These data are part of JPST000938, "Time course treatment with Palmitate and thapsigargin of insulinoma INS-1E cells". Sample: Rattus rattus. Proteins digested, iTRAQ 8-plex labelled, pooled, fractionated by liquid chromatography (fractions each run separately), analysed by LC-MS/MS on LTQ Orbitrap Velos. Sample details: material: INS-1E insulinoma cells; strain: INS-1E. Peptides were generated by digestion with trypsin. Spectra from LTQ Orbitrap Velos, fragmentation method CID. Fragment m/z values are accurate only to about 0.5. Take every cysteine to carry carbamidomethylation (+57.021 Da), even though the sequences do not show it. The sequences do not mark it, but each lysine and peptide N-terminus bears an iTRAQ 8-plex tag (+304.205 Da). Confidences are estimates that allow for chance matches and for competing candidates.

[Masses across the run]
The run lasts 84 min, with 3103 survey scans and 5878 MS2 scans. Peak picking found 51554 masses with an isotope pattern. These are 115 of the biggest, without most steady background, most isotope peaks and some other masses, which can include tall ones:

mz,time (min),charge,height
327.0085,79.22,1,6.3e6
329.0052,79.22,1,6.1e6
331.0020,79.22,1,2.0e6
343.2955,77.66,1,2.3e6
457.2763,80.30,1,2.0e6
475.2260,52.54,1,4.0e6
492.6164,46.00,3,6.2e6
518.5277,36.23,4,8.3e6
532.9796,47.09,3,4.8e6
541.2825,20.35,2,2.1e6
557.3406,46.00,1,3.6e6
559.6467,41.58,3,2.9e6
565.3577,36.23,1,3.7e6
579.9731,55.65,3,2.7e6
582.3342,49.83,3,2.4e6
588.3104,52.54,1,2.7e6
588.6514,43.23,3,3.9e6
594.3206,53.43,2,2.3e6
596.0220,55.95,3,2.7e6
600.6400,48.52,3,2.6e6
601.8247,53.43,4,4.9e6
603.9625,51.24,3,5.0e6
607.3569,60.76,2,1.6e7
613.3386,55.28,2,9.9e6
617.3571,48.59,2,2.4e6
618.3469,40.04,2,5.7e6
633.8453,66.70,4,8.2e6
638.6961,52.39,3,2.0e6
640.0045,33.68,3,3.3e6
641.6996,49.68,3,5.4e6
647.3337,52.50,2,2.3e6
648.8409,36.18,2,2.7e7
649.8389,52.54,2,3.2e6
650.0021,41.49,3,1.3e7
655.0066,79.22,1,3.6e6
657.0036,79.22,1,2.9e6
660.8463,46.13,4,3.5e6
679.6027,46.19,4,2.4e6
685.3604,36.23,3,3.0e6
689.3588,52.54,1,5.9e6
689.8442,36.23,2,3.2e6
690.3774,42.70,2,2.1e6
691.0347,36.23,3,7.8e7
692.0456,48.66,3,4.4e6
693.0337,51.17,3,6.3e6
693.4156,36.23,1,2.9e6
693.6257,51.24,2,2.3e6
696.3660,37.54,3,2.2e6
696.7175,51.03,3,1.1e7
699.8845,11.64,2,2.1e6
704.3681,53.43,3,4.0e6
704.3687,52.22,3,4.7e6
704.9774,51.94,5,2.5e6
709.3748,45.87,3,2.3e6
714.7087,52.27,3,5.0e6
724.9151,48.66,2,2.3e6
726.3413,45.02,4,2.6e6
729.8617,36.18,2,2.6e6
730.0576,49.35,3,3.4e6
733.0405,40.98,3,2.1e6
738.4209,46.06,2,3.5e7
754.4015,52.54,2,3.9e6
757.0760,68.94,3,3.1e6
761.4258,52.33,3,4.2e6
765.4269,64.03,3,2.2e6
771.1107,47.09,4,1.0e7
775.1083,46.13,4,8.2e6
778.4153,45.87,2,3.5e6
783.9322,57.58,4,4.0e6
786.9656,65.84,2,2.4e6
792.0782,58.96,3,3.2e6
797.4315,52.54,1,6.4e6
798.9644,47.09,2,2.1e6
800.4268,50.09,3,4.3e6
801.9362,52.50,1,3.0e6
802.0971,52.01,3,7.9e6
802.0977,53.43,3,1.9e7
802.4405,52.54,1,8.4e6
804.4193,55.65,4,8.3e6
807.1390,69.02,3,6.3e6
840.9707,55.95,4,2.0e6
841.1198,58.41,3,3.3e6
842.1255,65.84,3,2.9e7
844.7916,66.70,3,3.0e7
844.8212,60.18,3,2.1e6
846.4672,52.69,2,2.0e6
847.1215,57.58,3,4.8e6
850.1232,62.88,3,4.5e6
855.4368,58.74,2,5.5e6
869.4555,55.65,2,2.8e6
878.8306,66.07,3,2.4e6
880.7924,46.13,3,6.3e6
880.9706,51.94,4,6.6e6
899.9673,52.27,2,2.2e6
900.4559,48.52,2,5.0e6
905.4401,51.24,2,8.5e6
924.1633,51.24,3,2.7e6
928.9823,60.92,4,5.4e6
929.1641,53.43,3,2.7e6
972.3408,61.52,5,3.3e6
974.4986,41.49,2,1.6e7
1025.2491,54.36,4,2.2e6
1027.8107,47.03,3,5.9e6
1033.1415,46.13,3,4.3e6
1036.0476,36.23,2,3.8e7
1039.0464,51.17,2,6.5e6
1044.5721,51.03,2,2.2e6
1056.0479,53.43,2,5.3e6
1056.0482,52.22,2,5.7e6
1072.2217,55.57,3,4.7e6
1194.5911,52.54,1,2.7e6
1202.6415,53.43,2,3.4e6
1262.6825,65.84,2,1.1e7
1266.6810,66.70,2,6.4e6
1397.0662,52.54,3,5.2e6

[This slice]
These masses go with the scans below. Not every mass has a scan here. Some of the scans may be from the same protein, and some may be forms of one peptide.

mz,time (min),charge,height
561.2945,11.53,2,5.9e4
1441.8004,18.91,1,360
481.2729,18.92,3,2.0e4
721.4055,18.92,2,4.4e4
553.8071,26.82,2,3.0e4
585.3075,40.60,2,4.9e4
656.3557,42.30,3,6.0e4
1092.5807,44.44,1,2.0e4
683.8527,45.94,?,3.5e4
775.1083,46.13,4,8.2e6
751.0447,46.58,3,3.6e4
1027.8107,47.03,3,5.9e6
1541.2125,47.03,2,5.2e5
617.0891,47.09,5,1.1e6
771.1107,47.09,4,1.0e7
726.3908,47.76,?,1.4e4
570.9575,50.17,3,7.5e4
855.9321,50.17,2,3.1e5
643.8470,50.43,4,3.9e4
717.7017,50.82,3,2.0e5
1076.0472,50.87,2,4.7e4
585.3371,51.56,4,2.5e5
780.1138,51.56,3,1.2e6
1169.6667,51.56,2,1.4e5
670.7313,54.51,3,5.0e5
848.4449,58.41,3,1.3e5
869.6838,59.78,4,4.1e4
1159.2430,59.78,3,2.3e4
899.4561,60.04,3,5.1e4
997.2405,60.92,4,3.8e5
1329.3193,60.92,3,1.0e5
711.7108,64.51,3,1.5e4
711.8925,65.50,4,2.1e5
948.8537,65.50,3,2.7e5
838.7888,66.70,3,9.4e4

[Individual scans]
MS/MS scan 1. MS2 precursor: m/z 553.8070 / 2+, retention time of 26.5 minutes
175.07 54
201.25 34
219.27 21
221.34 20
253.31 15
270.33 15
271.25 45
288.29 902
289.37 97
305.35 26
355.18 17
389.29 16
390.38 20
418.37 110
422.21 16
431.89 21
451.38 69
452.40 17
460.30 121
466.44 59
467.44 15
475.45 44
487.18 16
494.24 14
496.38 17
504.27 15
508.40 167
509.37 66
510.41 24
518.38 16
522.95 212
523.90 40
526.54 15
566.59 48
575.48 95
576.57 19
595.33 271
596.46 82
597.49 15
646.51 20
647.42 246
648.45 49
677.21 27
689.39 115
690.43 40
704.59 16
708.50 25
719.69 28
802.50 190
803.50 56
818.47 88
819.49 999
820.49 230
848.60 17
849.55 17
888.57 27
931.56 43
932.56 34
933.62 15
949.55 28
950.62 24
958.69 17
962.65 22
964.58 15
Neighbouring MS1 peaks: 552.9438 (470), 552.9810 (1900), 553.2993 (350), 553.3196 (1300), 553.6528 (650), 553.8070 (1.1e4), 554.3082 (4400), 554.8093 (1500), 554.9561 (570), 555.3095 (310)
Likeliest peptide: INDGDLR
Conf.: 98%
Source protein: Partitioning defective 3 homolog (Pard3, Q9Z340, Rattus norvegicus)
Annotation: 175.07 -> y1 +R, 288.29 -> y2 +L, 460.30 -> y4 +GD, 575.48 -> y5 +D, 689.39 -> y6 +N, 418.37 -> b1 +I, 647.42 -> b3 +ND, 819.49 -> b5 +GD, 932.56 -> b6 +L, 271.25 -> y2-NH3, 802.50 -> b5-NH3, 390.38 -> a1, 576.57 -> y5 isotope, 648.45 -> b3 isotope, 690.43 -> y6 isotope, 803.50 -> b5-NH3 isotope, 820.49 -> b5 isotope, 933.62 -> b6 isotope

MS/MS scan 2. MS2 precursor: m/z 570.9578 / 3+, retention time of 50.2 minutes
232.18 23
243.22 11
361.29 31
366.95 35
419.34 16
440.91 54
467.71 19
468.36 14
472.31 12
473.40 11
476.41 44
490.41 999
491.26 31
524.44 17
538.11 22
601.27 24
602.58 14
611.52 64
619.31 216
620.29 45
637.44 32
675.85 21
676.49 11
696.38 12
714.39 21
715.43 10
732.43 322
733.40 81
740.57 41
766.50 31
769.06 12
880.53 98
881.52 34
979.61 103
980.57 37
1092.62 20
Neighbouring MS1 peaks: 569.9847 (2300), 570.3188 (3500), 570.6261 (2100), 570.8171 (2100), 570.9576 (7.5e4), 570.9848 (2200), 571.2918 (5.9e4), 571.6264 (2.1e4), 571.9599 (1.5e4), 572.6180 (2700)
Likeliest peptide: NAFENVLEEEGR
Conf.: 99%
Source protein: PDZK1-interacting protein 1 (Pdzk1ip1, Q923S2, Rattus norvegicus)
Annotation: 232.18 -> y2 +GR, 361.29 -> y3 +E, 619.31 -> y5 +EE, 732.43 -> y6 +L, 366.95 -> y6++, 419.34 -> b1 +N, 637.44 -> b3 +AF, 766.50 -> b4 +E, 880.53 -> b5 +N, 440.91 -> b5++, 979.61 -> b6 +V, 675.85 -> b9++ +LEE, 740.57 -> b10++ +E, 601.27 -> y5-H2O, 714.39 -> y6-H2O, 620.29 -> y5 isotope, 715.43 -> y6-H2O isotope, 733.40 -> y6 isotope, 881.52 -> b5 isotope, 980.57 -> b6 isotope

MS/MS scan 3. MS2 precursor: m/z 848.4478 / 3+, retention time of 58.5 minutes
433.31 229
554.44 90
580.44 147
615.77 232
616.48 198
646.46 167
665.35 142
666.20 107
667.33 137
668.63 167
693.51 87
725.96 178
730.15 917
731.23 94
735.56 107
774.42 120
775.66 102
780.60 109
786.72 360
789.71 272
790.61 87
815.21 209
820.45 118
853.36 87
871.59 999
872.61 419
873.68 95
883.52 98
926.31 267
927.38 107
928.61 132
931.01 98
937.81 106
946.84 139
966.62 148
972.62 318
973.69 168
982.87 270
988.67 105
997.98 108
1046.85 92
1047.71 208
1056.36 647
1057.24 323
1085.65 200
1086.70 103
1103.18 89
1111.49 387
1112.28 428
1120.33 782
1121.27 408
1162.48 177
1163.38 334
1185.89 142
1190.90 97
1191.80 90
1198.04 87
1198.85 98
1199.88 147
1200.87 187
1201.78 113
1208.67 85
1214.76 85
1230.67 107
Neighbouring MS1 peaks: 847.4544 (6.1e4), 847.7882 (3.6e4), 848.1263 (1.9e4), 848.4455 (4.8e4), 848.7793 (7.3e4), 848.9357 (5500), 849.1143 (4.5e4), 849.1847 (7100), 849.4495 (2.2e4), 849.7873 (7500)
Likeliest peptide: unassigned

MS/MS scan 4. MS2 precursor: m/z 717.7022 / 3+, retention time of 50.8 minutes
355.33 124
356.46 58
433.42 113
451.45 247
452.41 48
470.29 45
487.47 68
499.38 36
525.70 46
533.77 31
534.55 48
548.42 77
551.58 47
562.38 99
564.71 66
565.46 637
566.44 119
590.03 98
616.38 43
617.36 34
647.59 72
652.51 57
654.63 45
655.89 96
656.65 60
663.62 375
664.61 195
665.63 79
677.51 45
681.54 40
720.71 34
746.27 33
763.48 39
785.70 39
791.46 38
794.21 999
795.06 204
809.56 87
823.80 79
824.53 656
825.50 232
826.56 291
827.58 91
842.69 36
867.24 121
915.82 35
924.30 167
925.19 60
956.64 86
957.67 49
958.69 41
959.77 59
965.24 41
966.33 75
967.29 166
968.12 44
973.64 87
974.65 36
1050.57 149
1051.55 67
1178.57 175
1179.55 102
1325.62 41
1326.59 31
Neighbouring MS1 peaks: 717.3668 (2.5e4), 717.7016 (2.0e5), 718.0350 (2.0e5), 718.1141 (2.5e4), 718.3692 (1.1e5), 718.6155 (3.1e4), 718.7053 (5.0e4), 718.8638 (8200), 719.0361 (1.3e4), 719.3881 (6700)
Likeliest peptide: QEFDPEQFNFNK
Conf.: 99%
Source protein: GDP-D-glucose phosphorylase 1 (Gdpgp1, A0A8I5Y6P3, Rattus norvegicus)
Annotation: 451.45 -> y1 +K, 565.46 -> y2 +N, 826.56 -> y4 +NF, 973.64 -> y5 +F, 487.47 -> y5++, 551.58 -> y6++ +Q, 562.38 -> b2 +QE, 355.33 -> b3++ +F, 824.53 -> b4 +D, 1050.57 -> b6 +PE, 1178.57 -> b7 +Q, 590.03 -> b7++, 1325.62 -> b8 +F, 663.62 -> b8++, 794.21 -> b10++ +NF, 548.42 -> y2-NH3, 809.56 -> y4-NH3, 956.64 -> y5-NH3, 681.54 -> a3, 433.42 -> b1 or y1-H2O, 452.41 -> y1 isotope, 566.44 -> y2 isotope, 825.50 -> b4 isotope, 827.58 -> y4 isotope, 957.67 -> y5-NH3 isotope, 974.65 -> y5 isotope, 1051.55 -> b6 isotope, 1179.55 -> b7 isotope, 1326.59 -> b8 isotope

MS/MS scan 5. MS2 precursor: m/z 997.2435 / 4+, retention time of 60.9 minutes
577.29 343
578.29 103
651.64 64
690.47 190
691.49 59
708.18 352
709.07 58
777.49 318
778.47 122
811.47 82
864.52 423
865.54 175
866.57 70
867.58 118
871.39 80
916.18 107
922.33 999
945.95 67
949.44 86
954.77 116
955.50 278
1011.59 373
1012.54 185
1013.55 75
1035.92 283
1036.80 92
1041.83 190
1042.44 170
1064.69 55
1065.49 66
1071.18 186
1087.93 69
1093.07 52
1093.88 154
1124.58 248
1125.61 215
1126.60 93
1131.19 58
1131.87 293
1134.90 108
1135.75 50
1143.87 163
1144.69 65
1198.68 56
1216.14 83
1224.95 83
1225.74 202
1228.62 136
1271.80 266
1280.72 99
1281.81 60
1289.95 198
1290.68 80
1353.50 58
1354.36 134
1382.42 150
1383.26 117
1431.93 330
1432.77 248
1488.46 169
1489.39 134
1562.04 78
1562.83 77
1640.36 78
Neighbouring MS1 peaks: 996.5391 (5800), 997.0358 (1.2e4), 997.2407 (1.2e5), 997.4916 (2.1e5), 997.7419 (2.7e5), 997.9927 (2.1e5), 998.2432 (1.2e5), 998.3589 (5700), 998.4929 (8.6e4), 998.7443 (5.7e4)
Likeliest peptide: TGGM(+15.99)TVTPHVLPDDSQLDTYEQGVLFSSLCLER
Conf.: 99%
Source protein: Presequence protease, mitochondrial (Pitrm1, A0A0G2K6D5, Rattus norvegicus)
Annotation: 577.29 -> y4, 690.47 -> y5 +L, 777.49 -> y6 +S, 864.52 -> y7 +S, 1011.59 -> y8 +F, 1124.58 -> y9 +L, 1280.72 -> y11 +GV, 867.58 -> b6, 1065.49 -> b8 +TP, 651.64 -> b10++ +HV, 708.18 -> b11++ +L, 1035.92 -> b17++, 1093.07 -> b18++ +D, 1143.87 -> b19++ +T, 1289.95 -> b21++ +YE, 1382.42 -> b23++ +QG, 1431.93 -> b24++ +V, 1488.46 -> b25++ +L, 1562.04 -> b26++ +F, 1216.14 -> b20-H2O++, 578.29 -> y4 isotope, 691.49 -> y5 isotope, 778.47 -> y6 isotope, 865.54 -> y7 isotope, 1012.54 -> y8 isotope, 1125.61 -> y9 isotope, 1281.81 -> y11 isotope

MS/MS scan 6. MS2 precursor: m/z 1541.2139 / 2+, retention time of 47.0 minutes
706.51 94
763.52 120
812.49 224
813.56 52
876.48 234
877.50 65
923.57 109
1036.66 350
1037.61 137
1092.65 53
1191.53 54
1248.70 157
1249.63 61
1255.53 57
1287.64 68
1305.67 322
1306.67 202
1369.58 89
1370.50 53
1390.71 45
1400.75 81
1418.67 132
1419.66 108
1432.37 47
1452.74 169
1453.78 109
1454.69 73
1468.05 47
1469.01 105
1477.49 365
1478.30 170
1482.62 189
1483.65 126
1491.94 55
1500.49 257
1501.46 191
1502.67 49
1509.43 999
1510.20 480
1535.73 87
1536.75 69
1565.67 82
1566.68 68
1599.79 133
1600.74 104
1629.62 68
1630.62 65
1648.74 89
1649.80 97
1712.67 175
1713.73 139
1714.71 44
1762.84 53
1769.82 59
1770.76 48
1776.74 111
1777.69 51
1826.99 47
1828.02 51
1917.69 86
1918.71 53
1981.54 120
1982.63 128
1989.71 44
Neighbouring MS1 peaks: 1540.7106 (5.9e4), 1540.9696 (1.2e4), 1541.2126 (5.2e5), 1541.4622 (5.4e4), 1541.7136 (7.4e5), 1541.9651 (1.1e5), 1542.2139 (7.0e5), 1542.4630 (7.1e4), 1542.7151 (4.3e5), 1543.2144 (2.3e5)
Likeliest peptide: DM(+15.99)HGDSEYNIM(+15.99)FGPDICGPGTK
Conf.: 99%
Source protein: Calreticulin (Calr, P18418, Rattus norvegicus)
Annotation: 706.51 -> y4, 763.52 -> y5 +G, 923.57 -> y6 +C, 1036.66 -> y7 +I, 1248.70 -> y9 +PD, 1305.67 -> y10 +G, 1452.74 -> y11 +F, 1599.79 -> y12 +M(+15.99), 1826.99 -> y14 +NI, 876.48 -> b5, 1092.65 -> b7 +SE, 1255.53 -> b8 +Y, 1369.58 -> b9 +N, 1482.62 -> b10 +I, 1629.62 -> b11 +M(+15.99), 1776.74 -> b12 +F, 1287.64 -> y10-H2O, 877.50 -> b5 isotope, 1037.61 -> y7 isotope, 1249.63 -> y9 isotope, 1306.67 -> y10 isotope, 1370.50 -> b9 isotope, 1453.78 -> y11 isotope, 1483.65 -> b10 isotope, 1600.74 -> y12 isotope, 1630.62 -> b11 isotope, 1777.69 -> b12 isotope, 1828.02 -> y14 isotope

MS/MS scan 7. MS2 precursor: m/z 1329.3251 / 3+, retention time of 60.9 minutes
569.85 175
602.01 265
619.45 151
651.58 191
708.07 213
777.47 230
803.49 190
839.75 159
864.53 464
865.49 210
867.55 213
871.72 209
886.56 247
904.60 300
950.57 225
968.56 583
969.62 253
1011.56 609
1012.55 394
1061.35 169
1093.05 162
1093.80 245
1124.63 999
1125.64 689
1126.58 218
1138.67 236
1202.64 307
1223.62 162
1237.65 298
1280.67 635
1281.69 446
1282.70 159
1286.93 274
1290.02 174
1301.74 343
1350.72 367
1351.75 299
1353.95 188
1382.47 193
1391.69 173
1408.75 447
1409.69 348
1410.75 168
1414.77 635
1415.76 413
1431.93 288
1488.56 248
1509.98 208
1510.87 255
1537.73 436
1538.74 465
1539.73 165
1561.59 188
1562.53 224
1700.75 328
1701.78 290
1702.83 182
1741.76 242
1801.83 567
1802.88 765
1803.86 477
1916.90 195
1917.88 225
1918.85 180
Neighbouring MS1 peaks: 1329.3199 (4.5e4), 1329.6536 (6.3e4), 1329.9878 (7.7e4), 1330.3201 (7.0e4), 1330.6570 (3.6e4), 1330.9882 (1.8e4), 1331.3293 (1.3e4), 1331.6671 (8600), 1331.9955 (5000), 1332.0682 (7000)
Same neutral mass as scan 5, in a different charge state and at about the same time. The peaks in common include that scan's b24++, b25++, b26++, y6, y7, y8, y9 and y11.
Likeliest peptide: TGGM(+15.99)TVTPHVLPDDSQLDTYEQGVLFSSLCLER
Conf.: 90%
Source protein: Presequence protease, mitochondrial (Pitrm1, A0A0G2K6D5, Rattus norvegicus)
Annotation: 777.47 -> y6, 864.53 -> y7 +S, 1011.56 -> y8 +F, 1124.63 -> y9 +L, 1223.62 -> y10 +V, 1280.67 -> y11 +G, 1408.75 -> y12 +Q, 1537.73 -> y13 +E, 1700.75 -> y14 +Y, 1801.83 -> y15 +T, 1916.90 -> y16 +D, 1286.93 -> y22++, 1509.98 -> y26++, 867.55 -> b6, 968.56 -> b7 +T, 1202.64 -> b9 +PH, 602.01 -> b9++, 1301.74 -> b10 +V, 651.58 -> b10++, 1414.77 -> b11 +L, 708.07 -> b11++, 1741.76 -> b14 +PDD, 871.72 -> b14++, 1093.05 -> b18++, 1290.02 -> b21++ +TYE, 1353.95 -> b22++ +Q, 1382.47 -> b23++ +G, 1431.93 -> b24++ +V, 1488.56 -> b25++ +L, 1561.59 -> b26++ +F, 1391.69 -> y12-NH3, 865.49 -> y7 isotope, 969.62 -> b7 isotope, 1012.55 -> y8 isotope, 1125.64 -> y9 isotope, 1281.69 -> y11 isotope, 1409.69 -> y12 isotope, 1415.76 -> b11 isotope, 1538.74 -> y13 isotope, 1701.78 -> y14 isotope, 1802.88 -> y15 isotope, 1917.88 -> y16 isotope

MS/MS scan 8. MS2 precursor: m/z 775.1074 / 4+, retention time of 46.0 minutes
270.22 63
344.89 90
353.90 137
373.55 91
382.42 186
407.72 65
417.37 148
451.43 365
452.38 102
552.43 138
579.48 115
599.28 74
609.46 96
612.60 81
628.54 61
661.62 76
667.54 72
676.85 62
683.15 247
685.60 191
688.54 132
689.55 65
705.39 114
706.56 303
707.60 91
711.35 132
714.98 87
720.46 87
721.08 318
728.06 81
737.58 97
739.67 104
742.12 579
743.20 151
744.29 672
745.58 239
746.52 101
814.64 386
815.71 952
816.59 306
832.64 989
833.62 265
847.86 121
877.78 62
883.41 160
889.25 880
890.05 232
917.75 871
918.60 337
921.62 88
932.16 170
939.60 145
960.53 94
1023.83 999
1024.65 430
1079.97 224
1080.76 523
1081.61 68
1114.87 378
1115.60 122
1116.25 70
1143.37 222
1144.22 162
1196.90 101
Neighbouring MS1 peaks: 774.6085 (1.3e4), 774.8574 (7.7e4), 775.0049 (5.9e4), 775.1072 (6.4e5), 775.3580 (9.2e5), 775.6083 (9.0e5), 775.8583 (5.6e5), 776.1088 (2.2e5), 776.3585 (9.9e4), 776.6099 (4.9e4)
Likeliest peptide: DMHGDSEYNIM(+31.99)FGPDICGP(+15.99)GTK
Conf.: 35%
Source protein: Calreticulin (Calr, P18418, Rattus norvegicus), if the peptide is right
Annotation: 451.43 -> y1 +K, 552.43 -> y2 +T, 609.46 -> y3 +G, 939.60 -> y6 +CGP(+15.99), 661.62 -> y10++, 344.89 -> b3++ +DMH, 815.71 -> b11++, 889.25 -> b12++ +F, 917.75 -> b13++ +G, 1023.83 -> b15++ +PD, 1079.97 -> b16++ +I, 705.39 -> y4-NH3, 452.38 -> y1 isotope

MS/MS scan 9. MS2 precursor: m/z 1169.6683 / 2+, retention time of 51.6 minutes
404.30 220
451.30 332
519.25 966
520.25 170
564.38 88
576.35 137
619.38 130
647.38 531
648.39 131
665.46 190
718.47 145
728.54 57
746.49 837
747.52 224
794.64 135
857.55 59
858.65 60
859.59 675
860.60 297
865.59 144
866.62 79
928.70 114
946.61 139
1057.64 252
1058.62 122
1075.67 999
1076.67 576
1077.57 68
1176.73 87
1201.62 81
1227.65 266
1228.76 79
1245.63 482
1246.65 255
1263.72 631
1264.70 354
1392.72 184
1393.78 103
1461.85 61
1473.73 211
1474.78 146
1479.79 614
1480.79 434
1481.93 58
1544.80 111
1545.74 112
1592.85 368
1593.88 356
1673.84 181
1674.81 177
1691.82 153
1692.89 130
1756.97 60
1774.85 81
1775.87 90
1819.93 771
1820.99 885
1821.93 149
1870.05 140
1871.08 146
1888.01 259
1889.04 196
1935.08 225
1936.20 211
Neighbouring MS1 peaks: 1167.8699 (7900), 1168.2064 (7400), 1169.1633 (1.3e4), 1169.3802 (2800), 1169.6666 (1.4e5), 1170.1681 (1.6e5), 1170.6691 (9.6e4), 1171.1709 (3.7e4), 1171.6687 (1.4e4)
Likeliest peptide: VDGAVISESTPIAETIK
Conf.: 99%
Source protein: Lamina-associated polypeptide 2, isoform beta (Tmpo, Q62733, Rattus norvegicus)
Annotation: 451.30 -> y1 +K, 564.38 -> y2 +I, 665.46 -> y3 +T, 794.64 -> y4 +E, 865.59 -> y5 +A, 1075.67 -> y7 +PI, 1176.73 -> y8 +T, 1263.72 -> y9 +S, 1392.72 -> y10 +E, 1479.79 -> y11 +S, 1592.85 -> y12 +I, 1819.93 -> y15 +GAV, 1935.08 -> y16 +D, 404.30 -> b1 +V, 519.25 -> b2 +D, 576.35 -> b3 +G, 647.38 -> b4 +A, 746.49 -> b5 +V, 859.59 -> b6 +I, 946.61 -> b7 +S, 1473.73 -> b12, 1544.80 -> b13 +A, 1673.84 -> b14 +E, 1774.85 -> b15 +T, 1888.01 -> b16 +I, 1461.85 -> y11-H2O, 728.54 -> b5-H2O, 928.70 -> b7-H2O, 1245.63 -> b10-H2O, 1756.97 -> b15-H2O, 1870.05 -> b16-H2O, 619.38 -> a4, 718.47 -> a5, 1057.64 -> y7-H2O or b8-H2O, 520.25 -> b2 isotope, 747.52 -> b5 isotope, 860.60 -> b6 isotope, 866.62 -> y5 isotope, 1076.67 -> y7 isotope, 1246.65 -> b10-H2O isotope, 1264.70 -> y9 isotope, 1393.78 -> y10 isotope, 1474.78 -> b12 isotope, 1480.79 -> y11 isotope, 1545.74 -> b13 isotope, 1593.88 -> y12 isotope, 1674.81 -> b14 isotope, 1775.87 -> b15 isotope, 1820.99 -> y15 isotope, 1871.08 -> b16-H2O isotope, 1889.04 -> b16 isotope, 1936.20 -> y16 isotope

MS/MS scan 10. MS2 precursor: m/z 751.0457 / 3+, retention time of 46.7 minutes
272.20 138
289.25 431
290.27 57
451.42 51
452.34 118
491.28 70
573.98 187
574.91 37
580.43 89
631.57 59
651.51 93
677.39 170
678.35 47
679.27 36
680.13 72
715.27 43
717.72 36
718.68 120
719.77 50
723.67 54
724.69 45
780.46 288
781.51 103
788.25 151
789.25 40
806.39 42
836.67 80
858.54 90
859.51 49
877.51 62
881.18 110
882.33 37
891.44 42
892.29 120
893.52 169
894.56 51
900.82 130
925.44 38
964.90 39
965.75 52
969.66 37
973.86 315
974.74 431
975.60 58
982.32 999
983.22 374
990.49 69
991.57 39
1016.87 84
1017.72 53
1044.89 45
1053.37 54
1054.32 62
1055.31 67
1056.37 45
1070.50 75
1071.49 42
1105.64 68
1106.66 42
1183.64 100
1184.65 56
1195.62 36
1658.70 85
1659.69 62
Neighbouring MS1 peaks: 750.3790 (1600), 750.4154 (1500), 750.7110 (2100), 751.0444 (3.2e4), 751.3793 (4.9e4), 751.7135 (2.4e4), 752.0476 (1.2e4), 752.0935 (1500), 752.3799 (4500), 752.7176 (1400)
Likeliest peptide: FQAEIPDRLAEGESDNR
Conf.: 99%
Source protein: Metastasis-associated gene family, member 2 (Mta2, B2GV01, Rattus norvegicus)
Annotation: 289.25 -> y2 +NR, 491.28 -> y4 +SD, 677.39 -> y6 +GE, 806.39 -> y7 +E, 877.51 -> y8 +A, 990.49 -> y9 +L, 573.98 -> y10++ +R, 680.13 -> y12++ +PD, 836.67 -> y15++ +AEI, 900.82 -> y16++ +Q, 452.34 -> b1 +F, 580.43 -> b2 +Q, 651.51 -> b3 +A, 780.46 -> b4 +E, 893.52 -> b5 +I, 1105.64 -> b7 +PD, 723.67 -> b10++ +RLA, 788.25 -> b11++ +E, 881.18 -> b13++ +GE, 982.32 -> b15++ +SD, 272.20 -> y2-NH3, 678.35 -> y6 isotope, 781.51 -> b4 isotope, 894.56 -> b5 isotope, 991.57 -> y9 isotope, 1106.66 -> b7 isotope

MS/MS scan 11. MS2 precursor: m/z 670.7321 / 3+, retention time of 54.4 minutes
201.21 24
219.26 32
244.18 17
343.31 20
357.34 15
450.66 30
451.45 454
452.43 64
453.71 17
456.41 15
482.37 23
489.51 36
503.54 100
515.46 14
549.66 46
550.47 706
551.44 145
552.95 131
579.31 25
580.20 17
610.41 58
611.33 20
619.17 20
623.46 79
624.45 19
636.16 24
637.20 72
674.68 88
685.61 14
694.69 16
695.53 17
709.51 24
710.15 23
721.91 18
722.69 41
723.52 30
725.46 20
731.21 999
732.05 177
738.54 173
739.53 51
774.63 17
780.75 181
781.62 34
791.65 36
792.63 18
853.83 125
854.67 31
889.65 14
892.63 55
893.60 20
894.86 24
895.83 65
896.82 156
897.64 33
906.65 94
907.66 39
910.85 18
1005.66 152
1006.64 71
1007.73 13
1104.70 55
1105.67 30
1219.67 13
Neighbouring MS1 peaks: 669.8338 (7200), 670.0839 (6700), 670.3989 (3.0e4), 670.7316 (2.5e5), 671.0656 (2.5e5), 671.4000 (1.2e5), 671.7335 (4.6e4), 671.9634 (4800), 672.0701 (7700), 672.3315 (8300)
Likeliest peptide: M(+15.99)ASPGIEVELLVK
Conf.: 60%
Source protein: Up-regulator of cell proliferation (Urgcp, A6IKN3, Rattus norvegicus), if the peptide is right
Annotation: 451.45 -> y1 +K, 550.47 -> y2 +V, 610.41 -> b3 +M(+15.99)AS, 1006.64 -> b7, 674.68 -> b10++ +VEL, 731.21 -> b11++ +L, 780.75 -> b12++ +V, 551.44 -> y2 isotope, 611.33 -> b3 isotope, 1007.73 -> b7 isotope

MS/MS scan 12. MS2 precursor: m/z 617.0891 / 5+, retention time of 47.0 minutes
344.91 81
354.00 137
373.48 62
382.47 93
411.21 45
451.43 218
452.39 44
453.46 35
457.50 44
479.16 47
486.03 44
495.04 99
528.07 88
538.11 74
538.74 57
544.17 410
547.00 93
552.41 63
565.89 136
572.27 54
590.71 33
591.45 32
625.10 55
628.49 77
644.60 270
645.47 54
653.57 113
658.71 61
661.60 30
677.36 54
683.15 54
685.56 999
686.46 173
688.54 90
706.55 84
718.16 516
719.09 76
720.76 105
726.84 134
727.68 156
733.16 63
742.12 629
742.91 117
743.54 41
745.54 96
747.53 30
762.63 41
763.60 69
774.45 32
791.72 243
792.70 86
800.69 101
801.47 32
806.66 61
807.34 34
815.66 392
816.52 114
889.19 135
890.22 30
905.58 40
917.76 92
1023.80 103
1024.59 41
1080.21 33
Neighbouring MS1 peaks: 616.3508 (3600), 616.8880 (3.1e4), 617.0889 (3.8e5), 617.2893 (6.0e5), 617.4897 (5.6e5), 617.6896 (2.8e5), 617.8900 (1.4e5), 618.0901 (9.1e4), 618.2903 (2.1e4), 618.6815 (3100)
Likeliest peptide: DM(+15.99)HGDSEYNIM(+15.99)FGPDICGPGTK
Conf.: 99%
Source protein: Calreticulin (Calr, P18418, Rattus norvegicus)
Annotation: 451.43 -> y1 +K, 552.41 -> y2 +T, 706.55 -> y4 +PG, 354.00 -> y4++, 763.60 -> y5 +G, 382.47 -> y5++, 653.57 -> y10++, 726.84 -> y11++ +F, 800.69 -> y12++ +M(+15.99), 547.00 -> b7++, 685.56 -> b9++ +YN, 742.12 -> b10++ +I, 815.66 -> b11++ +M(+15.99), 889.19 -> b12++ +F, 917.76 -> b13++ +G, 1023.80 -> b15++ +PD, 1080.21 -> b16++ +I, 591.45 -> y3-H2O, 745.54 -> y5-H2O, 718.16 -> y11-H2O++, 452.39 -> y1 isotope

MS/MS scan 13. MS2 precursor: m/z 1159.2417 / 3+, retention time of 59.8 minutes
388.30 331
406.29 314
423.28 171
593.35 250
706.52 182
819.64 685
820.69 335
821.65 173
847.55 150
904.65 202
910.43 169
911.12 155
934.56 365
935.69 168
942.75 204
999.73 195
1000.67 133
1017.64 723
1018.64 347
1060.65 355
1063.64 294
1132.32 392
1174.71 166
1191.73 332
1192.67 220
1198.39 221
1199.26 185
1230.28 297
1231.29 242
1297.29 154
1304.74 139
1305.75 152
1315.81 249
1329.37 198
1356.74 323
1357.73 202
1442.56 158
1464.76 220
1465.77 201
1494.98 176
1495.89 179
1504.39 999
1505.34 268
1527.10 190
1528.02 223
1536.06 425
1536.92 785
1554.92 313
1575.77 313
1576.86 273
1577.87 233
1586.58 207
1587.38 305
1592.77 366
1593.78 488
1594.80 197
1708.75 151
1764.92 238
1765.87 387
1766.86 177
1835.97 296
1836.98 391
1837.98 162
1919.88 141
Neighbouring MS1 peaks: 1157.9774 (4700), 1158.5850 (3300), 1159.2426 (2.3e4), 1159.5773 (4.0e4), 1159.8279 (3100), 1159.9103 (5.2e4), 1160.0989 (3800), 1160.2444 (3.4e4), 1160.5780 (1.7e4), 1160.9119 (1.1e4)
Likeliest peptide: TPSQEGLPLEHM(+15.99)AGDQCIQEDLLGLTFR
Conf.: 99%
Source protein: tRNA (uracil-5-)-methyltransferase homolog A (Trmt2a, A6JSH8, Rattus norvegicus)
Annotation: 423.28 -> y3 +TFR, 593.35 -> y5 +GL, 706.52 -> y6 +L, 819.64 -> y7 +L, 934.56 -> y8 +D, 1063.64 -> y9 +E, 1191.73 -> y10 +Q, 1304.74 -> y11 +I, 1464.76 -> y12 +C, 1592.77 -> y13 +Q, 1764.92 -> y15 +GD, 1835.97 -> y16 +A, 1060.65 -> y18++ +HM(+15.99), 1230.28 -> y21++ +PLE, 1536.06 -> y27++, 406.29 -> b1 +T, 847.55 -> b5, 904.65 -> b6 +G, 1017.64 -> b7 +L, 1356.74 -> b10 +PLE, 942.75 -> b15++, 1329.37 -> b21++, 1442.56 -> b23++ +LL, 1174.71 -> y10-NH3, 820.69 -> y7 isotope, 935.69 -> y8 isotope, 1018.64 -> b7 isotope, 1192.67 -> y10 isotope, 1357.73 -> b10 isotope, 1465.77 -> y12 isotope, 1836.98 -> y16 isotope

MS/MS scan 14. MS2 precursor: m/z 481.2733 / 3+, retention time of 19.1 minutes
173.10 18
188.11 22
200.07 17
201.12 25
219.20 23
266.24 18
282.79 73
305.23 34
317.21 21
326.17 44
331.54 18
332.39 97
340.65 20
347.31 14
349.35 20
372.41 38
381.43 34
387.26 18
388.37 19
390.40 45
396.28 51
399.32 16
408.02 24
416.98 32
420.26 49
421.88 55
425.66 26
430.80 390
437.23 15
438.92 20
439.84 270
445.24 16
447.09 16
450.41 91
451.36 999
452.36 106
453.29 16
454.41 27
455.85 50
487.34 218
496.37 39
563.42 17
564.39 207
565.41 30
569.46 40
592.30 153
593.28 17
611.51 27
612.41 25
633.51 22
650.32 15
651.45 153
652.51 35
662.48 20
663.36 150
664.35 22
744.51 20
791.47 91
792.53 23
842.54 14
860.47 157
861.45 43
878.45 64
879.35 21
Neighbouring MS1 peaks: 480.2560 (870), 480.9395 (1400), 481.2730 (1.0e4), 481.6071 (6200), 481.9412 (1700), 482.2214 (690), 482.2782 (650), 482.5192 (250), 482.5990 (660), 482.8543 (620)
Likeliest peptide: DGDAQSLK
Conf.: 99%
Source protein: Ubiquitin carboxyl-terminal hydrolase 15 (Usp15, Q9R085, Rattus norvegicus)
Annotation: 451.36 -> y1 +K, 564.39 -> y2 +L, 282.79 -> y2++, 651.45 -> y3 +S, 390.40 -> y4++ +Q, 420.26 -> b1 +D, 592.30 -> b3 +GD, 663.36 -> b4 +A, 332.39 -> b4++, 791.47 -> b5 +Q, 396.28 -> b5++, 878.45 -> b6 +S, 439.84 -> b6++, 496.37 -> b7++ +L, 633.51 -> y3-H2O, 860.47 -> b6-H2O, 430.80 -> b6-H2O++, 487.34 -> b7-H2O++, 452.36 -> y1 isotope, 565.41 -> y2 isotope, 593.28 -> b3 isotope, 652.51 -> y3 isotope, 664.35 -> b4 isotope, 792.53 -> b5 isotope, 879.35 -> b6 isotope

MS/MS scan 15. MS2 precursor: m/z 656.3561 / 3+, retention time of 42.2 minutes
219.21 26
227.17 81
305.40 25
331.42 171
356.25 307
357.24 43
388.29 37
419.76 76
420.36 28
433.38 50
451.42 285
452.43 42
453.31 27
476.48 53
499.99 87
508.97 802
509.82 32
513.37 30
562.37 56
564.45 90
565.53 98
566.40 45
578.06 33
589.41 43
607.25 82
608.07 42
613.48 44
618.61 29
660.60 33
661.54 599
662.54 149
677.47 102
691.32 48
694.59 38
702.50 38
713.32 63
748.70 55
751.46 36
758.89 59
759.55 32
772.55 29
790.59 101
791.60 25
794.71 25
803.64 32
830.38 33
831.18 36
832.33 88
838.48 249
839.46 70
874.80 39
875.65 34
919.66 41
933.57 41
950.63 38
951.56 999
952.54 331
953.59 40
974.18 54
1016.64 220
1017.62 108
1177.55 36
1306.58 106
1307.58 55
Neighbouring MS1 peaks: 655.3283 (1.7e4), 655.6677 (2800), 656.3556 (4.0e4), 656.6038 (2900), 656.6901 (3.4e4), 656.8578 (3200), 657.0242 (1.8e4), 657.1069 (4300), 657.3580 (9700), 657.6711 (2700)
Likeliest peptide: GAEEM(+15.99)LPEEPLK
Conf.: 99%
Source protein: Endoplasmic reticulum aminopeptidase 1 (Erap1, Q9JJ22, Rattus norvegicus)
Annotation: 451.42 -> y1 +K, 564.45 -> y2 +L, 661.54 -> y3 +P, 331.42 -> y3++, 790.59 -> y4 +E, 919.66 -> y5 +E, 1016.64 -> y6 +P, 508.97 -> y6++, 565.53 -> y7++ +L, 803.64 -> y11++, 562.37 -> b3 +GAE, 691.32 -> b4 +E, 838.48 -> b5 +M(+15.99), 951.56 -> b6 +L, 476.48 -> b6++, 1177.55 -> b8 +PE, 589.41 -> b8++, 1306.58 -> b9 +E, 702.50 -> b10++ +P, 772.55 -> y4-H2O, 499.99 -> y6-H2O++, 933.57 -> b6-H2O, 452.43 -> y1 isotope, 662.54 -> y3 isotope, 791.60 -> y4 isotope, 839.46 -> b5 isotope, 952.54 -> b6 isotope, 1017.62 -> y6 isotope, 1307.58 -> b9 isotope

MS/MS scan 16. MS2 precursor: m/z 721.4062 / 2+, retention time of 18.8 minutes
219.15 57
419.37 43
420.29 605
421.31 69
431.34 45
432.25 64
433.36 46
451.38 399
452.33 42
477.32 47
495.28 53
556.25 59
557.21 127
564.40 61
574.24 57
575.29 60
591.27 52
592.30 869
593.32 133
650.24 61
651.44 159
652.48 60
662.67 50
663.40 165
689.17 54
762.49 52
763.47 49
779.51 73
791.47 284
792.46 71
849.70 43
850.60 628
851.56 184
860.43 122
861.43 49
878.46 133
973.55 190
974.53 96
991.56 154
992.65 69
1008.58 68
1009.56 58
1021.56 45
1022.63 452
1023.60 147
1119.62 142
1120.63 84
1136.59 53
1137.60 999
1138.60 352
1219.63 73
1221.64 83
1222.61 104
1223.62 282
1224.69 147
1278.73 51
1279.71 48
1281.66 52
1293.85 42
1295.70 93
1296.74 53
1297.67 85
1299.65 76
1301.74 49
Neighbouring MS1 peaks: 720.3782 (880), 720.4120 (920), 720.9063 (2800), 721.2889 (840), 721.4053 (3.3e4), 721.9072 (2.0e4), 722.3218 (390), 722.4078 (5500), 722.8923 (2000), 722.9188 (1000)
Same neutral mass as scan 14, in a different charge state and at about the same time. Recurring here: that scan's b1, b3, b4, b5, b6, y1 and y3.
Likeliest peptide: DGDAQSLK
Conf.: 99%
Source protein: Ubiquitin carboxyl-terminal hydrolase 15 (Usp15, Q9R085, Rattus norvegicus)
Annotation: 451.38 -> y1 +K, 651.44 -> y3 +SL, 779.51 -> y4 +Q, 850.60 -> y5 +A, 1022.63 -> y7 +GD, 420.29 -> b1 +D, 477.32 -> b2 +G, 592.30 -> b3 +D, 663.40 -> b4 +A, 791.47 -> b5 +Q, 878.46 -> b6 +S, 991.56 -> b7 +L, 762.49 -> y4-NH3, 574.24 -> b3-H2O, 575.29 -> b3-NH3, 860.43 -> b6-H2O, 973.55 -> b7-H2O, 421.31 -> b1 isotope, 452.33 -> y1 isotope, 593.32 -> b3 isotope, 652.48 -> y3 isotope, 792.46 -> b5 isotope, 851.56 -> y5 isotope, 992.65 -> b7 isotope, 1023.60 -> y7 isotope

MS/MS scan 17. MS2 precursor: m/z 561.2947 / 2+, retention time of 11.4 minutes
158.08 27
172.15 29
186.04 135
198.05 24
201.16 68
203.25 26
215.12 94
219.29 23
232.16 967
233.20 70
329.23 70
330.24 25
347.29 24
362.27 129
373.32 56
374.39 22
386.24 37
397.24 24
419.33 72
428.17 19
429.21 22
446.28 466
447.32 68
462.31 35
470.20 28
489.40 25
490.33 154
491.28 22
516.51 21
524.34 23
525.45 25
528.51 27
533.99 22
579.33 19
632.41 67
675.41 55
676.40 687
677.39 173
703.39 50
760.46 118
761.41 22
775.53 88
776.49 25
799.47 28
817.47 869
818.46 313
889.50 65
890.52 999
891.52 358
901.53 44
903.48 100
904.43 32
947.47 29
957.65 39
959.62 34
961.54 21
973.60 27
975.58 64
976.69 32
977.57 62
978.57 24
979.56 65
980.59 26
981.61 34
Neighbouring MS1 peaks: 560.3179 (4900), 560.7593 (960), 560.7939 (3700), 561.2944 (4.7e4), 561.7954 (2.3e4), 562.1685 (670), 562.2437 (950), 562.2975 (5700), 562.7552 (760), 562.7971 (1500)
Likeliest peptide: GGAADVDGR
Conf.: 99%
Source protein: Afadin (Afdn, O35889, Rattus norvegicus)
Annotation: 232.16 -> y2 +GR, 347.29 -> y3 +D, 446.28 -> y4 +V, 632.41 -> y6 +AD, 703.39 -> y7 +A, 760.46 -> y8 +G, 362.27 -> b1 +G, 419.33 -> b2 +G, 490.33 -> b3 +A, 676.40 -> b5 +AD, 775.53 -> b6 +V, 890.52 -> b7 +D, 947.47 -> b8 +G, 215.12 -> y2-NH3, 329.23 -> y3-H2O, 428.17 -> y4-H2O, 462.31 -> a3, 447.32 -> y4 isotope, 491.28 -> b3 isotope, 677.39 -> b5 isotope, 761.41 -> y8 isotope, 776.49 -> b6 isotope, 891.52 -> b7 isotope

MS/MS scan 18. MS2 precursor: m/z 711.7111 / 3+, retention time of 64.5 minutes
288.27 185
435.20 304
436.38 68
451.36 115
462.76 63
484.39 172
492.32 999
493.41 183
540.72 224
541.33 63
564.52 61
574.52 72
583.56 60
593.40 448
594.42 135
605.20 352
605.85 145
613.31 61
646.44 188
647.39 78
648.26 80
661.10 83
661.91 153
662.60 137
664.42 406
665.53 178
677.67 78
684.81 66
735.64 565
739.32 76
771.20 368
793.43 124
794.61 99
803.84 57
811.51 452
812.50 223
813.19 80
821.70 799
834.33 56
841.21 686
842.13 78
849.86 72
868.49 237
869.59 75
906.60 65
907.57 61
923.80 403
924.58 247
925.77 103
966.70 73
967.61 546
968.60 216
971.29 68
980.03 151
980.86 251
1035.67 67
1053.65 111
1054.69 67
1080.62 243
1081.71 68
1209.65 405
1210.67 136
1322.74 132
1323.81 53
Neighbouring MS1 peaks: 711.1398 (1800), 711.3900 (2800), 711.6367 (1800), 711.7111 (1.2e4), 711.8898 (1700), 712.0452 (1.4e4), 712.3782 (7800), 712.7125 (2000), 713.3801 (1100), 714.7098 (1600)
Likeliest peptide: ATFDEVLELM(+15.99)ATGFLR
Conf.: 99%
Source protein: HEAT repeat containing 5B (Heatr5b, A0ABK0LGW6, Rattus norvegicus)
Annotation: 288.27 -> y2 +LR, 435.20 -> y3 +F, 492.32 -> y4 +G, 593.40 -> y5 +T, 664.42 -> y6 +A, 811.51 -> y7 +M(+15.99), 462.76 -> y8++ +L, 1053.65 -> y9 +E, 739.32 -> b4, 868.49 -> b5 +E, 967.61 -> b6 +V, 484.39 -> b6++, 1080.62 -> b7 +L, 1209.65 -> b8 +E, 605.20 -> b8++, 1322.74 -> b9 +L, 661.91 -> b9++, 735.64 -> b10++ +M(+15.99), 771.20 -> b11++ +A, 821.70 -> b12++ +T, 923.80 -> b14++ +GF, 980.03 -> b15++ +L, 646.44 -> y6-H2O, 793.43 -> y7-H2O, 906.60 -> y8-H2O, 1035.67 -> y9-H2O, 841.21 -> b13-H2O++, 971.29 -> b15-H2O++, 436.38 -> y3 isotope, 493.41 -> y4 isotope, 594.42 -> y5 isotope, 665.53 -> y6 isotope, 812.50 -> y7 isotope, 869.59 -> b5 isotope, 968.60 -> b6 isotope, 1054.69 -> y9 isotope, 1081.71 -> b7 isotope, 1210.67 -> b8 isotope, 1323.81 -> b9 isotope

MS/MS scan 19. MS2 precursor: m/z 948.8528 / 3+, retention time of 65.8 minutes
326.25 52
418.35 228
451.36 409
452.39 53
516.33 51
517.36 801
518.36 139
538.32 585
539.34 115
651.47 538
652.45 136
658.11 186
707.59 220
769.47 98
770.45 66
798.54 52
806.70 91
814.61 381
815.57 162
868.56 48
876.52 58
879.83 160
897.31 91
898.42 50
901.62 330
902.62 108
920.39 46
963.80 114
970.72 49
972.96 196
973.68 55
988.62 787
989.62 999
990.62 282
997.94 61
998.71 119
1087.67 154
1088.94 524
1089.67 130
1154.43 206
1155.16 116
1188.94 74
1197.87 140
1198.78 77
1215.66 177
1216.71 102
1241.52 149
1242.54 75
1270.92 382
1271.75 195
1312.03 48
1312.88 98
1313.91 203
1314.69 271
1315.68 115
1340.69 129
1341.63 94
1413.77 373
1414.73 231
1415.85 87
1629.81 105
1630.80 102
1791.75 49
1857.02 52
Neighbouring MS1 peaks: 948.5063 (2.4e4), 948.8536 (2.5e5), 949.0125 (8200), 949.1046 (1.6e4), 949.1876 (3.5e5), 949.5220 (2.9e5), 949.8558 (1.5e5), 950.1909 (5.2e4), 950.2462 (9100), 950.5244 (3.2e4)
Likeliest peptide: LVPDM(+15.99)IPEVVSEQVSSYLSK
Conf.: 99%
Source protein: Cytosolic non-specific dipeptidase (Cndp2, Q6Q0N1, Rattus norvegicus)
Annotation: 451.36 -> y1 +K, 538.32 -> y2 +S, 651.47 -> y3 +L, 326.25 -> y3++, 814.61 -> y4 +Y, 901.62 -> y5 +S, 988.62 -> y6 +S, 1087.67 -> y7 +V, 418.35 -> b1 +L, 517.36 -> b2 +V, 876.52 -> b5 +PDM(+15.99), 989.62 -> b6 +I, 1314.69 -> b9 +PEV, 658.11 -> b9++, 1413.77 -> b10 +V, 1857.02 -> b14, 972.96 -> b15++ +S, 1154.43 -> b18++ +SYL, 1197.87 -> b19++ +S, 970.72 -> y6-H2O, 963.80 -> b15-H2O++, 1088.94 -> b17-H2O++, 1188.94 -> b19-H2O++, 707.59 -> b10++ or y10-H2O++, 806.70 -> b12-H2O++ or y12-H2O++, 879.83 -> b13++ or y13++, 1215.66 -> b8 or y8, 1629.81 -> b12 or y12, 452.39 -> y1 isotope, 518.36 -> b2 isotope, 539.34 -> y2 isotope, 652.45 -> y3 isotope, 902.62 -> y5 isotope, 990.62 -> b6 isotope, 1315.68 -> b9 isotope, 1414.73 -> b10 isotope

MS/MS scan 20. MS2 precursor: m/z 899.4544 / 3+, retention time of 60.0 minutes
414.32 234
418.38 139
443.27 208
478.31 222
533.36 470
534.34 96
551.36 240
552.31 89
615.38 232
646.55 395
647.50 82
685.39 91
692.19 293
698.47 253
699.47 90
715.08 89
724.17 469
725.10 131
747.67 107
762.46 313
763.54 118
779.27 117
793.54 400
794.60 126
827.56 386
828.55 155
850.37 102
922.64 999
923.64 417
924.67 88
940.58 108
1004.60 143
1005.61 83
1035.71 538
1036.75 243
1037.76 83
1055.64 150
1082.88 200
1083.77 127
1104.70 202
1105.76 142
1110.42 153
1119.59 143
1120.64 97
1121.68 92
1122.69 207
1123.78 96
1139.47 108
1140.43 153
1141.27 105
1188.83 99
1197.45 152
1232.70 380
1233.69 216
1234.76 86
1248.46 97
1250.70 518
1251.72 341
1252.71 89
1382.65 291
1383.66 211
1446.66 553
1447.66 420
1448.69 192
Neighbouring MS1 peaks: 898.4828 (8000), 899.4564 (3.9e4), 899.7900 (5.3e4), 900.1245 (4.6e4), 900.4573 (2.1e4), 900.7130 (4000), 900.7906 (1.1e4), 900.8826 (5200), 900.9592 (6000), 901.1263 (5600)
Likeliest peptide: LDLFEISQPTEDLEFHGVM(+15.99)R
Conf.: 99%
Source protein: Afadin (Afdn, O35889, Rattus norvegicus)
Annotation: 478.31 -> y4, 615.38 -> y5 +H, 762.46 -> y6 +F, 1004.60 -> y8 +LE, 1119.59 -> y9 +D, 1446.66 -> y12 +PTE, 724.17 -> y12++, 1082.88 -> y18++, 1140.43 -> y19++ +D, 418.38 -> b1 +L, 533.36 -> b2 +D, 646.55 -> b3 +L, 793.54 -> b4 +F, 922.64 -> b5 +E, 1035.71 -> b6 +I, 1122.69 -> b7 +S, 1250.70 -> b8 +Q, 1110.42 -> b16++, 715.08 -> y12-H2O++, 1104.70 -> b7-H2O, 1232.70 -> b8-H2O, 534.34 -> b2 isotope, 647.50 -> b3 isotope, 763.54 -> y6 isotope, 794.60 -> b4 isotope, 923.64 -> b5 isotope, 1005.61 -> y8 isotope, 1036.75 -> b6 isotope, 1105.76 -> b7-H2O isotope, 1120.64 -> y9 isotope, 1123.78 -> b7 isotope, 1251.72 -> b8 isotope, 1447.66 -> y12 isotope

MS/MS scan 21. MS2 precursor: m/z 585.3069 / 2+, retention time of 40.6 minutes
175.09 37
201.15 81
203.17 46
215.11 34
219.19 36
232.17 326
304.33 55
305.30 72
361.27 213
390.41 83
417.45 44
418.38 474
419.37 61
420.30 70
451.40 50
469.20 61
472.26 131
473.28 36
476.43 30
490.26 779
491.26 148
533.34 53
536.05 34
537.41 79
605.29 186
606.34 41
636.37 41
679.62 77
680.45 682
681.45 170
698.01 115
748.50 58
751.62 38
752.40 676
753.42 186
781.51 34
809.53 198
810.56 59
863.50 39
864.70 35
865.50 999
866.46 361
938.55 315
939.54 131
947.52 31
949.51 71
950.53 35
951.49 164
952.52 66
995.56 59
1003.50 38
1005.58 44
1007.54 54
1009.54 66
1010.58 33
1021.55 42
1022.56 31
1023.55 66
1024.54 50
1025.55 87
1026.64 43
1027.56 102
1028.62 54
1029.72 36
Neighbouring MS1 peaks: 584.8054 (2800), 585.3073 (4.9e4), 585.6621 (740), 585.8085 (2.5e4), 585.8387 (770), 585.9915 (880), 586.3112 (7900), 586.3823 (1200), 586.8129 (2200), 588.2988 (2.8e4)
Likeliest peptide: LFDEEGR
Conf.: 90%
Source protein: Ubinuclein-2 (Ubn2, D4A666, Rattus norvegicus)
Annotation: 175.09 -> y1 +R, 232.17 -> y2 +G, 361.27 -> y3 +E, 490.26 -> y4 +E, 605.29 -> y5 +D, 752.40 -> y6 +F, 418.38 -> b1 +L, 680.45 -> b3 +FD, 809.53 -> b4 +E, 938.55 -> b5 +E, 995.56 -> b6 +G, 215.11 -> y2-NH3, 472.26 -> y4-H2O, 390.41 -> a1, 537.41 -> a2, 781.51 -> a4, 419.37 -> b1 isotope, 491.26 -> y4 isotope, 606.34 -> y5 isotope, 681.45 -> b3 isotope, 753.42 -> y6 isotope, 810.56 -> b4 isotope, 939.54 -> b5 isotope

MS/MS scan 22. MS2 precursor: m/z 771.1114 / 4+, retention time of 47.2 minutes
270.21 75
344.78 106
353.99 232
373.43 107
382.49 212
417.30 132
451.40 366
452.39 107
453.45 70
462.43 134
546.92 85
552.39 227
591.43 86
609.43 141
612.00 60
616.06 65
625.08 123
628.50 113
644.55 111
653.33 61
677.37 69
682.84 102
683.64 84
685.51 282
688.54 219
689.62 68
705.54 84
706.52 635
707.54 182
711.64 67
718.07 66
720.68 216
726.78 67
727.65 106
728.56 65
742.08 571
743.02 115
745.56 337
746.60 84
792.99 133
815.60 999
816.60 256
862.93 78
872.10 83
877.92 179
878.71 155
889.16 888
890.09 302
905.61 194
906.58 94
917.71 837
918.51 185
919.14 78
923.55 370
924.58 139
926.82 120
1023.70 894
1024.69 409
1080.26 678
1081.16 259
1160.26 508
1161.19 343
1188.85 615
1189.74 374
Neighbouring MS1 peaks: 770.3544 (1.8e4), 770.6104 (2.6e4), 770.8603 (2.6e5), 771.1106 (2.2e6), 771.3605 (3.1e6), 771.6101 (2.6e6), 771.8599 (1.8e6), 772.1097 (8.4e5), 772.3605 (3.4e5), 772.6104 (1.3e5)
Same neutral mass as scan 12, in a different charge state and at about the same time. Shared peaks include scan 12's b16++, y1, y2, y4, y4++, y5++, y10++ and y11++.
Likeliest peptide: DM(+15.99)HGDSEYNIM(+15.99)FGPDICGPGTK
Conf.: 99%
Source protein: Calreticulin (Calr, P18418, Rattus norvegicus)
Annotation: 451.40 -> y1 +K, 552.39 -> y2 +T, 609.43 -> y3 +G, 706.52 -> y4 +P, 353.99 -> y4++, 382.49 -> y5++ +G, 923.55 -> y6 +C, 462.43 -> y6++, 625.08 -> y9++ +PDI, 653.33 -> y10++ +G, 726.78 -> y11++ +F, 546.92 -> b7++, 628.50 -> b8++ +Y, 685.51 -> b9++ +N, 742.08 -> b10++ +I, 815.60 -> b11++ +M(+15.99), 889.16 -> b12++ +F, 917.71 -> b13++ +G, 1023.70 -> b15++ +PD, 1080.26 -> b16++ +I, 1160.26 -> b17++ +C, 1188.85 -> b18++ +G, 591.43 -> y3-H2O, 688.54 -> y4-H2O, 718.07 -> y11-H2O++, 452.39 -> y1 isotope, 689.62 -> y4-H2O isotope, 707.54 -> y4 isotope, 924.58 -> y6 isotope

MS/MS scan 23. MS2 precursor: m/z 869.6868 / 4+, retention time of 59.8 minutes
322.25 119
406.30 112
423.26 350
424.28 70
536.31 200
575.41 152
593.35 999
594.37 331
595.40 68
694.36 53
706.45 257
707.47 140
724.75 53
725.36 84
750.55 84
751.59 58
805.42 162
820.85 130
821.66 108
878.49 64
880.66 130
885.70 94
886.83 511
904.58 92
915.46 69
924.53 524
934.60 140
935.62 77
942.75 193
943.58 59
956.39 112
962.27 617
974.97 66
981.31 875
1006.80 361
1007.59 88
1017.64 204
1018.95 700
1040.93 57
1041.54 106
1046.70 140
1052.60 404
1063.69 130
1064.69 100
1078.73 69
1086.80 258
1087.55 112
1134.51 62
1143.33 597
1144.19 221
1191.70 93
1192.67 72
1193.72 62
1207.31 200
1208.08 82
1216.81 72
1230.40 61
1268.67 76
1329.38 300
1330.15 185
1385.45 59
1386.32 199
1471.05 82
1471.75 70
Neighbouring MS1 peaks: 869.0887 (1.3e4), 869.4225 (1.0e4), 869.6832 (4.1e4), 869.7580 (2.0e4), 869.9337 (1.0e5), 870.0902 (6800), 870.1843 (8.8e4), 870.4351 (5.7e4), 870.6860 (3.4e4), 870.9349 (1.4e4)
Same neutral mass as scan 13, in a different charge state and at about the same time. The peaks in common include scan 13's b21++, y3, y5, y6, y8, y9, y10 and y21++.
Likeliest peptide: TPSQEGLPLEHM(+15.99)AGDQCIQEDLLGLTFR
Conf.: 90%
Source protein: tRNA (uracil-5-)-methyltransferase homolog A (Trmt2a, A6JSH8, Rattus norvegicus)
Annotation: 322.25 -> y2 +FR, 423.26 -> y3 +T, 536.31 -> y4 +L, 593.35 -> y5 +G, 706.45 -> y6 +L, 934.60 -> y8 +DL, 1063.69 -> y9 +E, 1191.70 -> y10 +Q, 750.55 -> y19+++, 1230.40 -> y21++ +PL, 406.30 -> b1 +T, 904.58 -> b6, 1017.64 -> b7 +L, 942.75 -> b15++, 1006.80 -> b16++ +Q, 1086.80 -> b17++ +C, 1143.33 -> b18++ +I, 1207.31 -> b19++ +Q, 1329.38 -> b21++ +ED, 1471.05 -> b24++ +LLG, 575.41 -> y5-H2O, 820.85 -> b12++ or y21+++, 424.28 -> y3 isotope, 594.37 -> y5 isotope, 707.47 -> y6 isotope, 935.62 -> y8 isotope, 1064.69 -> y9 isotope, 1192.67 -> y10 isotope

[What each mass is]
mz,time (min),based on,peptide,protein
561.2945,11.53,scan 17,GGAADVDGR,Afdn
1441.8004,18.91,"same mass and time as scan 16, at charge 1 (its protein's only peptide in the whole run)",DGDAQSLK,Usp15 (rests on one peptide)
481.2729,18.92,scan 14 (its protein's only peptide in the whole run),DGDAQSLK,Usp15 (rests on one peptide)
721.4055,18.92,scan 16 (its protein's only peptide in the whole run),DGDAQSLK,Usp15 (rests on one peptide)
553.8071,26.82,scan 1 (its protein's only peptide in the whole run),INDGDLR,Pard3 (rests on one peptide)
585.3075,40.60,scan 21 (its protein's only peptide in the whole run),LFDEEGR,Ubn2 (rests on one peptide)
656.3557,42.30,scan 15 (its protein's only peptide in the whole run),GAEEM(+15.99)LPEEPLK,Erap1 (rests on one peptide)
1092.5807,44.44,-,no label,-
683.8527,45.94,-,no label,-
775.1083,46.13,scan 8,DMHGDSEYNIM(+31.99)FGPDICGP(+15.99)GTK (only a guess),"Calr, if the peptide is right"
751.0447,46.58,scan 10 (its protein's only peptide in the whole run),FQAEIPDRLAEGESDNR,Mta2 (rests on one peptide)
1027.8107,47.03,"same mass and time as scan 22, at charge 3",DM(+15.99)HGDSEYNIM(+15.99)FGPDICGPGTK,Calr
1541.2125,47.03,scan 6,DM(+15.99)HGDSEYNIM(+15.99)FGPDICGPGTK,Calr
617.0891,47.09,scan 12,DM(+15.99)HGDSEYNIM(+15.99)FGPDICGPGTK,Calr
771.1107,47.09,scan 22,DM(+15.99)HGDSEYNIM(+15.99)FGPDICGPGTK,Calr
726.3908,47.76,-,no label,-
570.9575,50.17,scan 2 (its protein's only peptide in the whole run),NAFENVLEEEGR,Pdzk1ip1 (rests on one peptide)
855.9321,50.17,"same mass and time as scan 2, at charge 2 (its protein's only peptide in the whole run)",NAFENVLEEEGR,Pdzk1ip1 (rests on one peptide)
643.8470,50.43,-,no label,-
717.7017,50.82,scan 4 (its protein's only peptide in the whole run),QEFDPEQFNFNK,Gdpgp1 (rests on one peptide)
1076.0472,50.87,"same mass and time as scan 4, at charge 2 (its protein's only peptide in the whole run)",QEFDPEQFNFNK,Gdpgp1 (rests on one peptide)
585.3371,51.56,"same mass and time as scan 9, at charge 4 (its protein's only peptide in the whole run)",VDGAVISESTPIAETIK,Tmpo (rests on one peptide)
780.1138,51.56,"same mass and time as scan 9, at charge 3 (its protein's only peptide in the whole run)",VDGAVISESTPIAETIK,Tmpo (rests on one peptide)
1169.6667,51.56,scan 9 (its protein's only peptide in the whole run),VDGAVISESTPIAETIK,Tmpo (rests on one peptide)
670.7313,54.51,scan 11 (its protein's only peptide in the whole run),M(+15.99)ASPGIEVELLVK (uncertain),"Urgcp, if the peptide is right (rests on one peptide)"
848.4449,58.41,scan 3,no label,-
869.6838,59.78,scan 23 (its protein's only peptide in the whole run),TPSQEGLPLEHM(+15.99)AGDQCIQEDLLGLTFR,Trmt2a (rests on one peptide)
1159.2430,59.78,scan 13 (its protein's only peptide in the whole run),TPSQEGLPLEHM(+15.99)AGDQCIQEDLLGLTFR,Trmt2a (rests on one peptide)
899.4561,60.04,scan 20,LDLFEISQPTEDLEFHGVM(+15.99)R,Afdn
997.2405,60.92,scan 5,TGGM(+15.99)TVTPHVLPDDSQLDTYEQGVLFSSLCLER,Pitrm1
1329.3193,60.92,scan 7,TGGM(+15.99)TVTPHVLPDDSQLDTYEQGVLFSSLCLER,Pitrm1
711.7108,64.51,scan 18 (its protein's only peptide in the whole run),ATFDEVLELM(+15.99)ATGFLR,Heatr5b (rests on one peptide)
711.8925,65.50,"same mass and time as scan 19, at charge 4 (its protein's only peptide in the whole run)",LVPDM(+15.99)IPEVVSEQVSSYLSK,Cndp2 (rests on one peptide)
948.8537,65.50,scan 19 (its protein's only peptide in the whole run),LVPDM(+15.99)IPEVVSEQVSSYLSK,Cndp2 (rests on one peptide)
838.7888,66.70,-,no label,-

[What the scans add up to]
- Scans 17 and 20: 2 peptides of Afadin (Afdn, O35889, Rattus norvegicus). These scans cover residues 25-44 and 1050-1058 of its 1829 residues.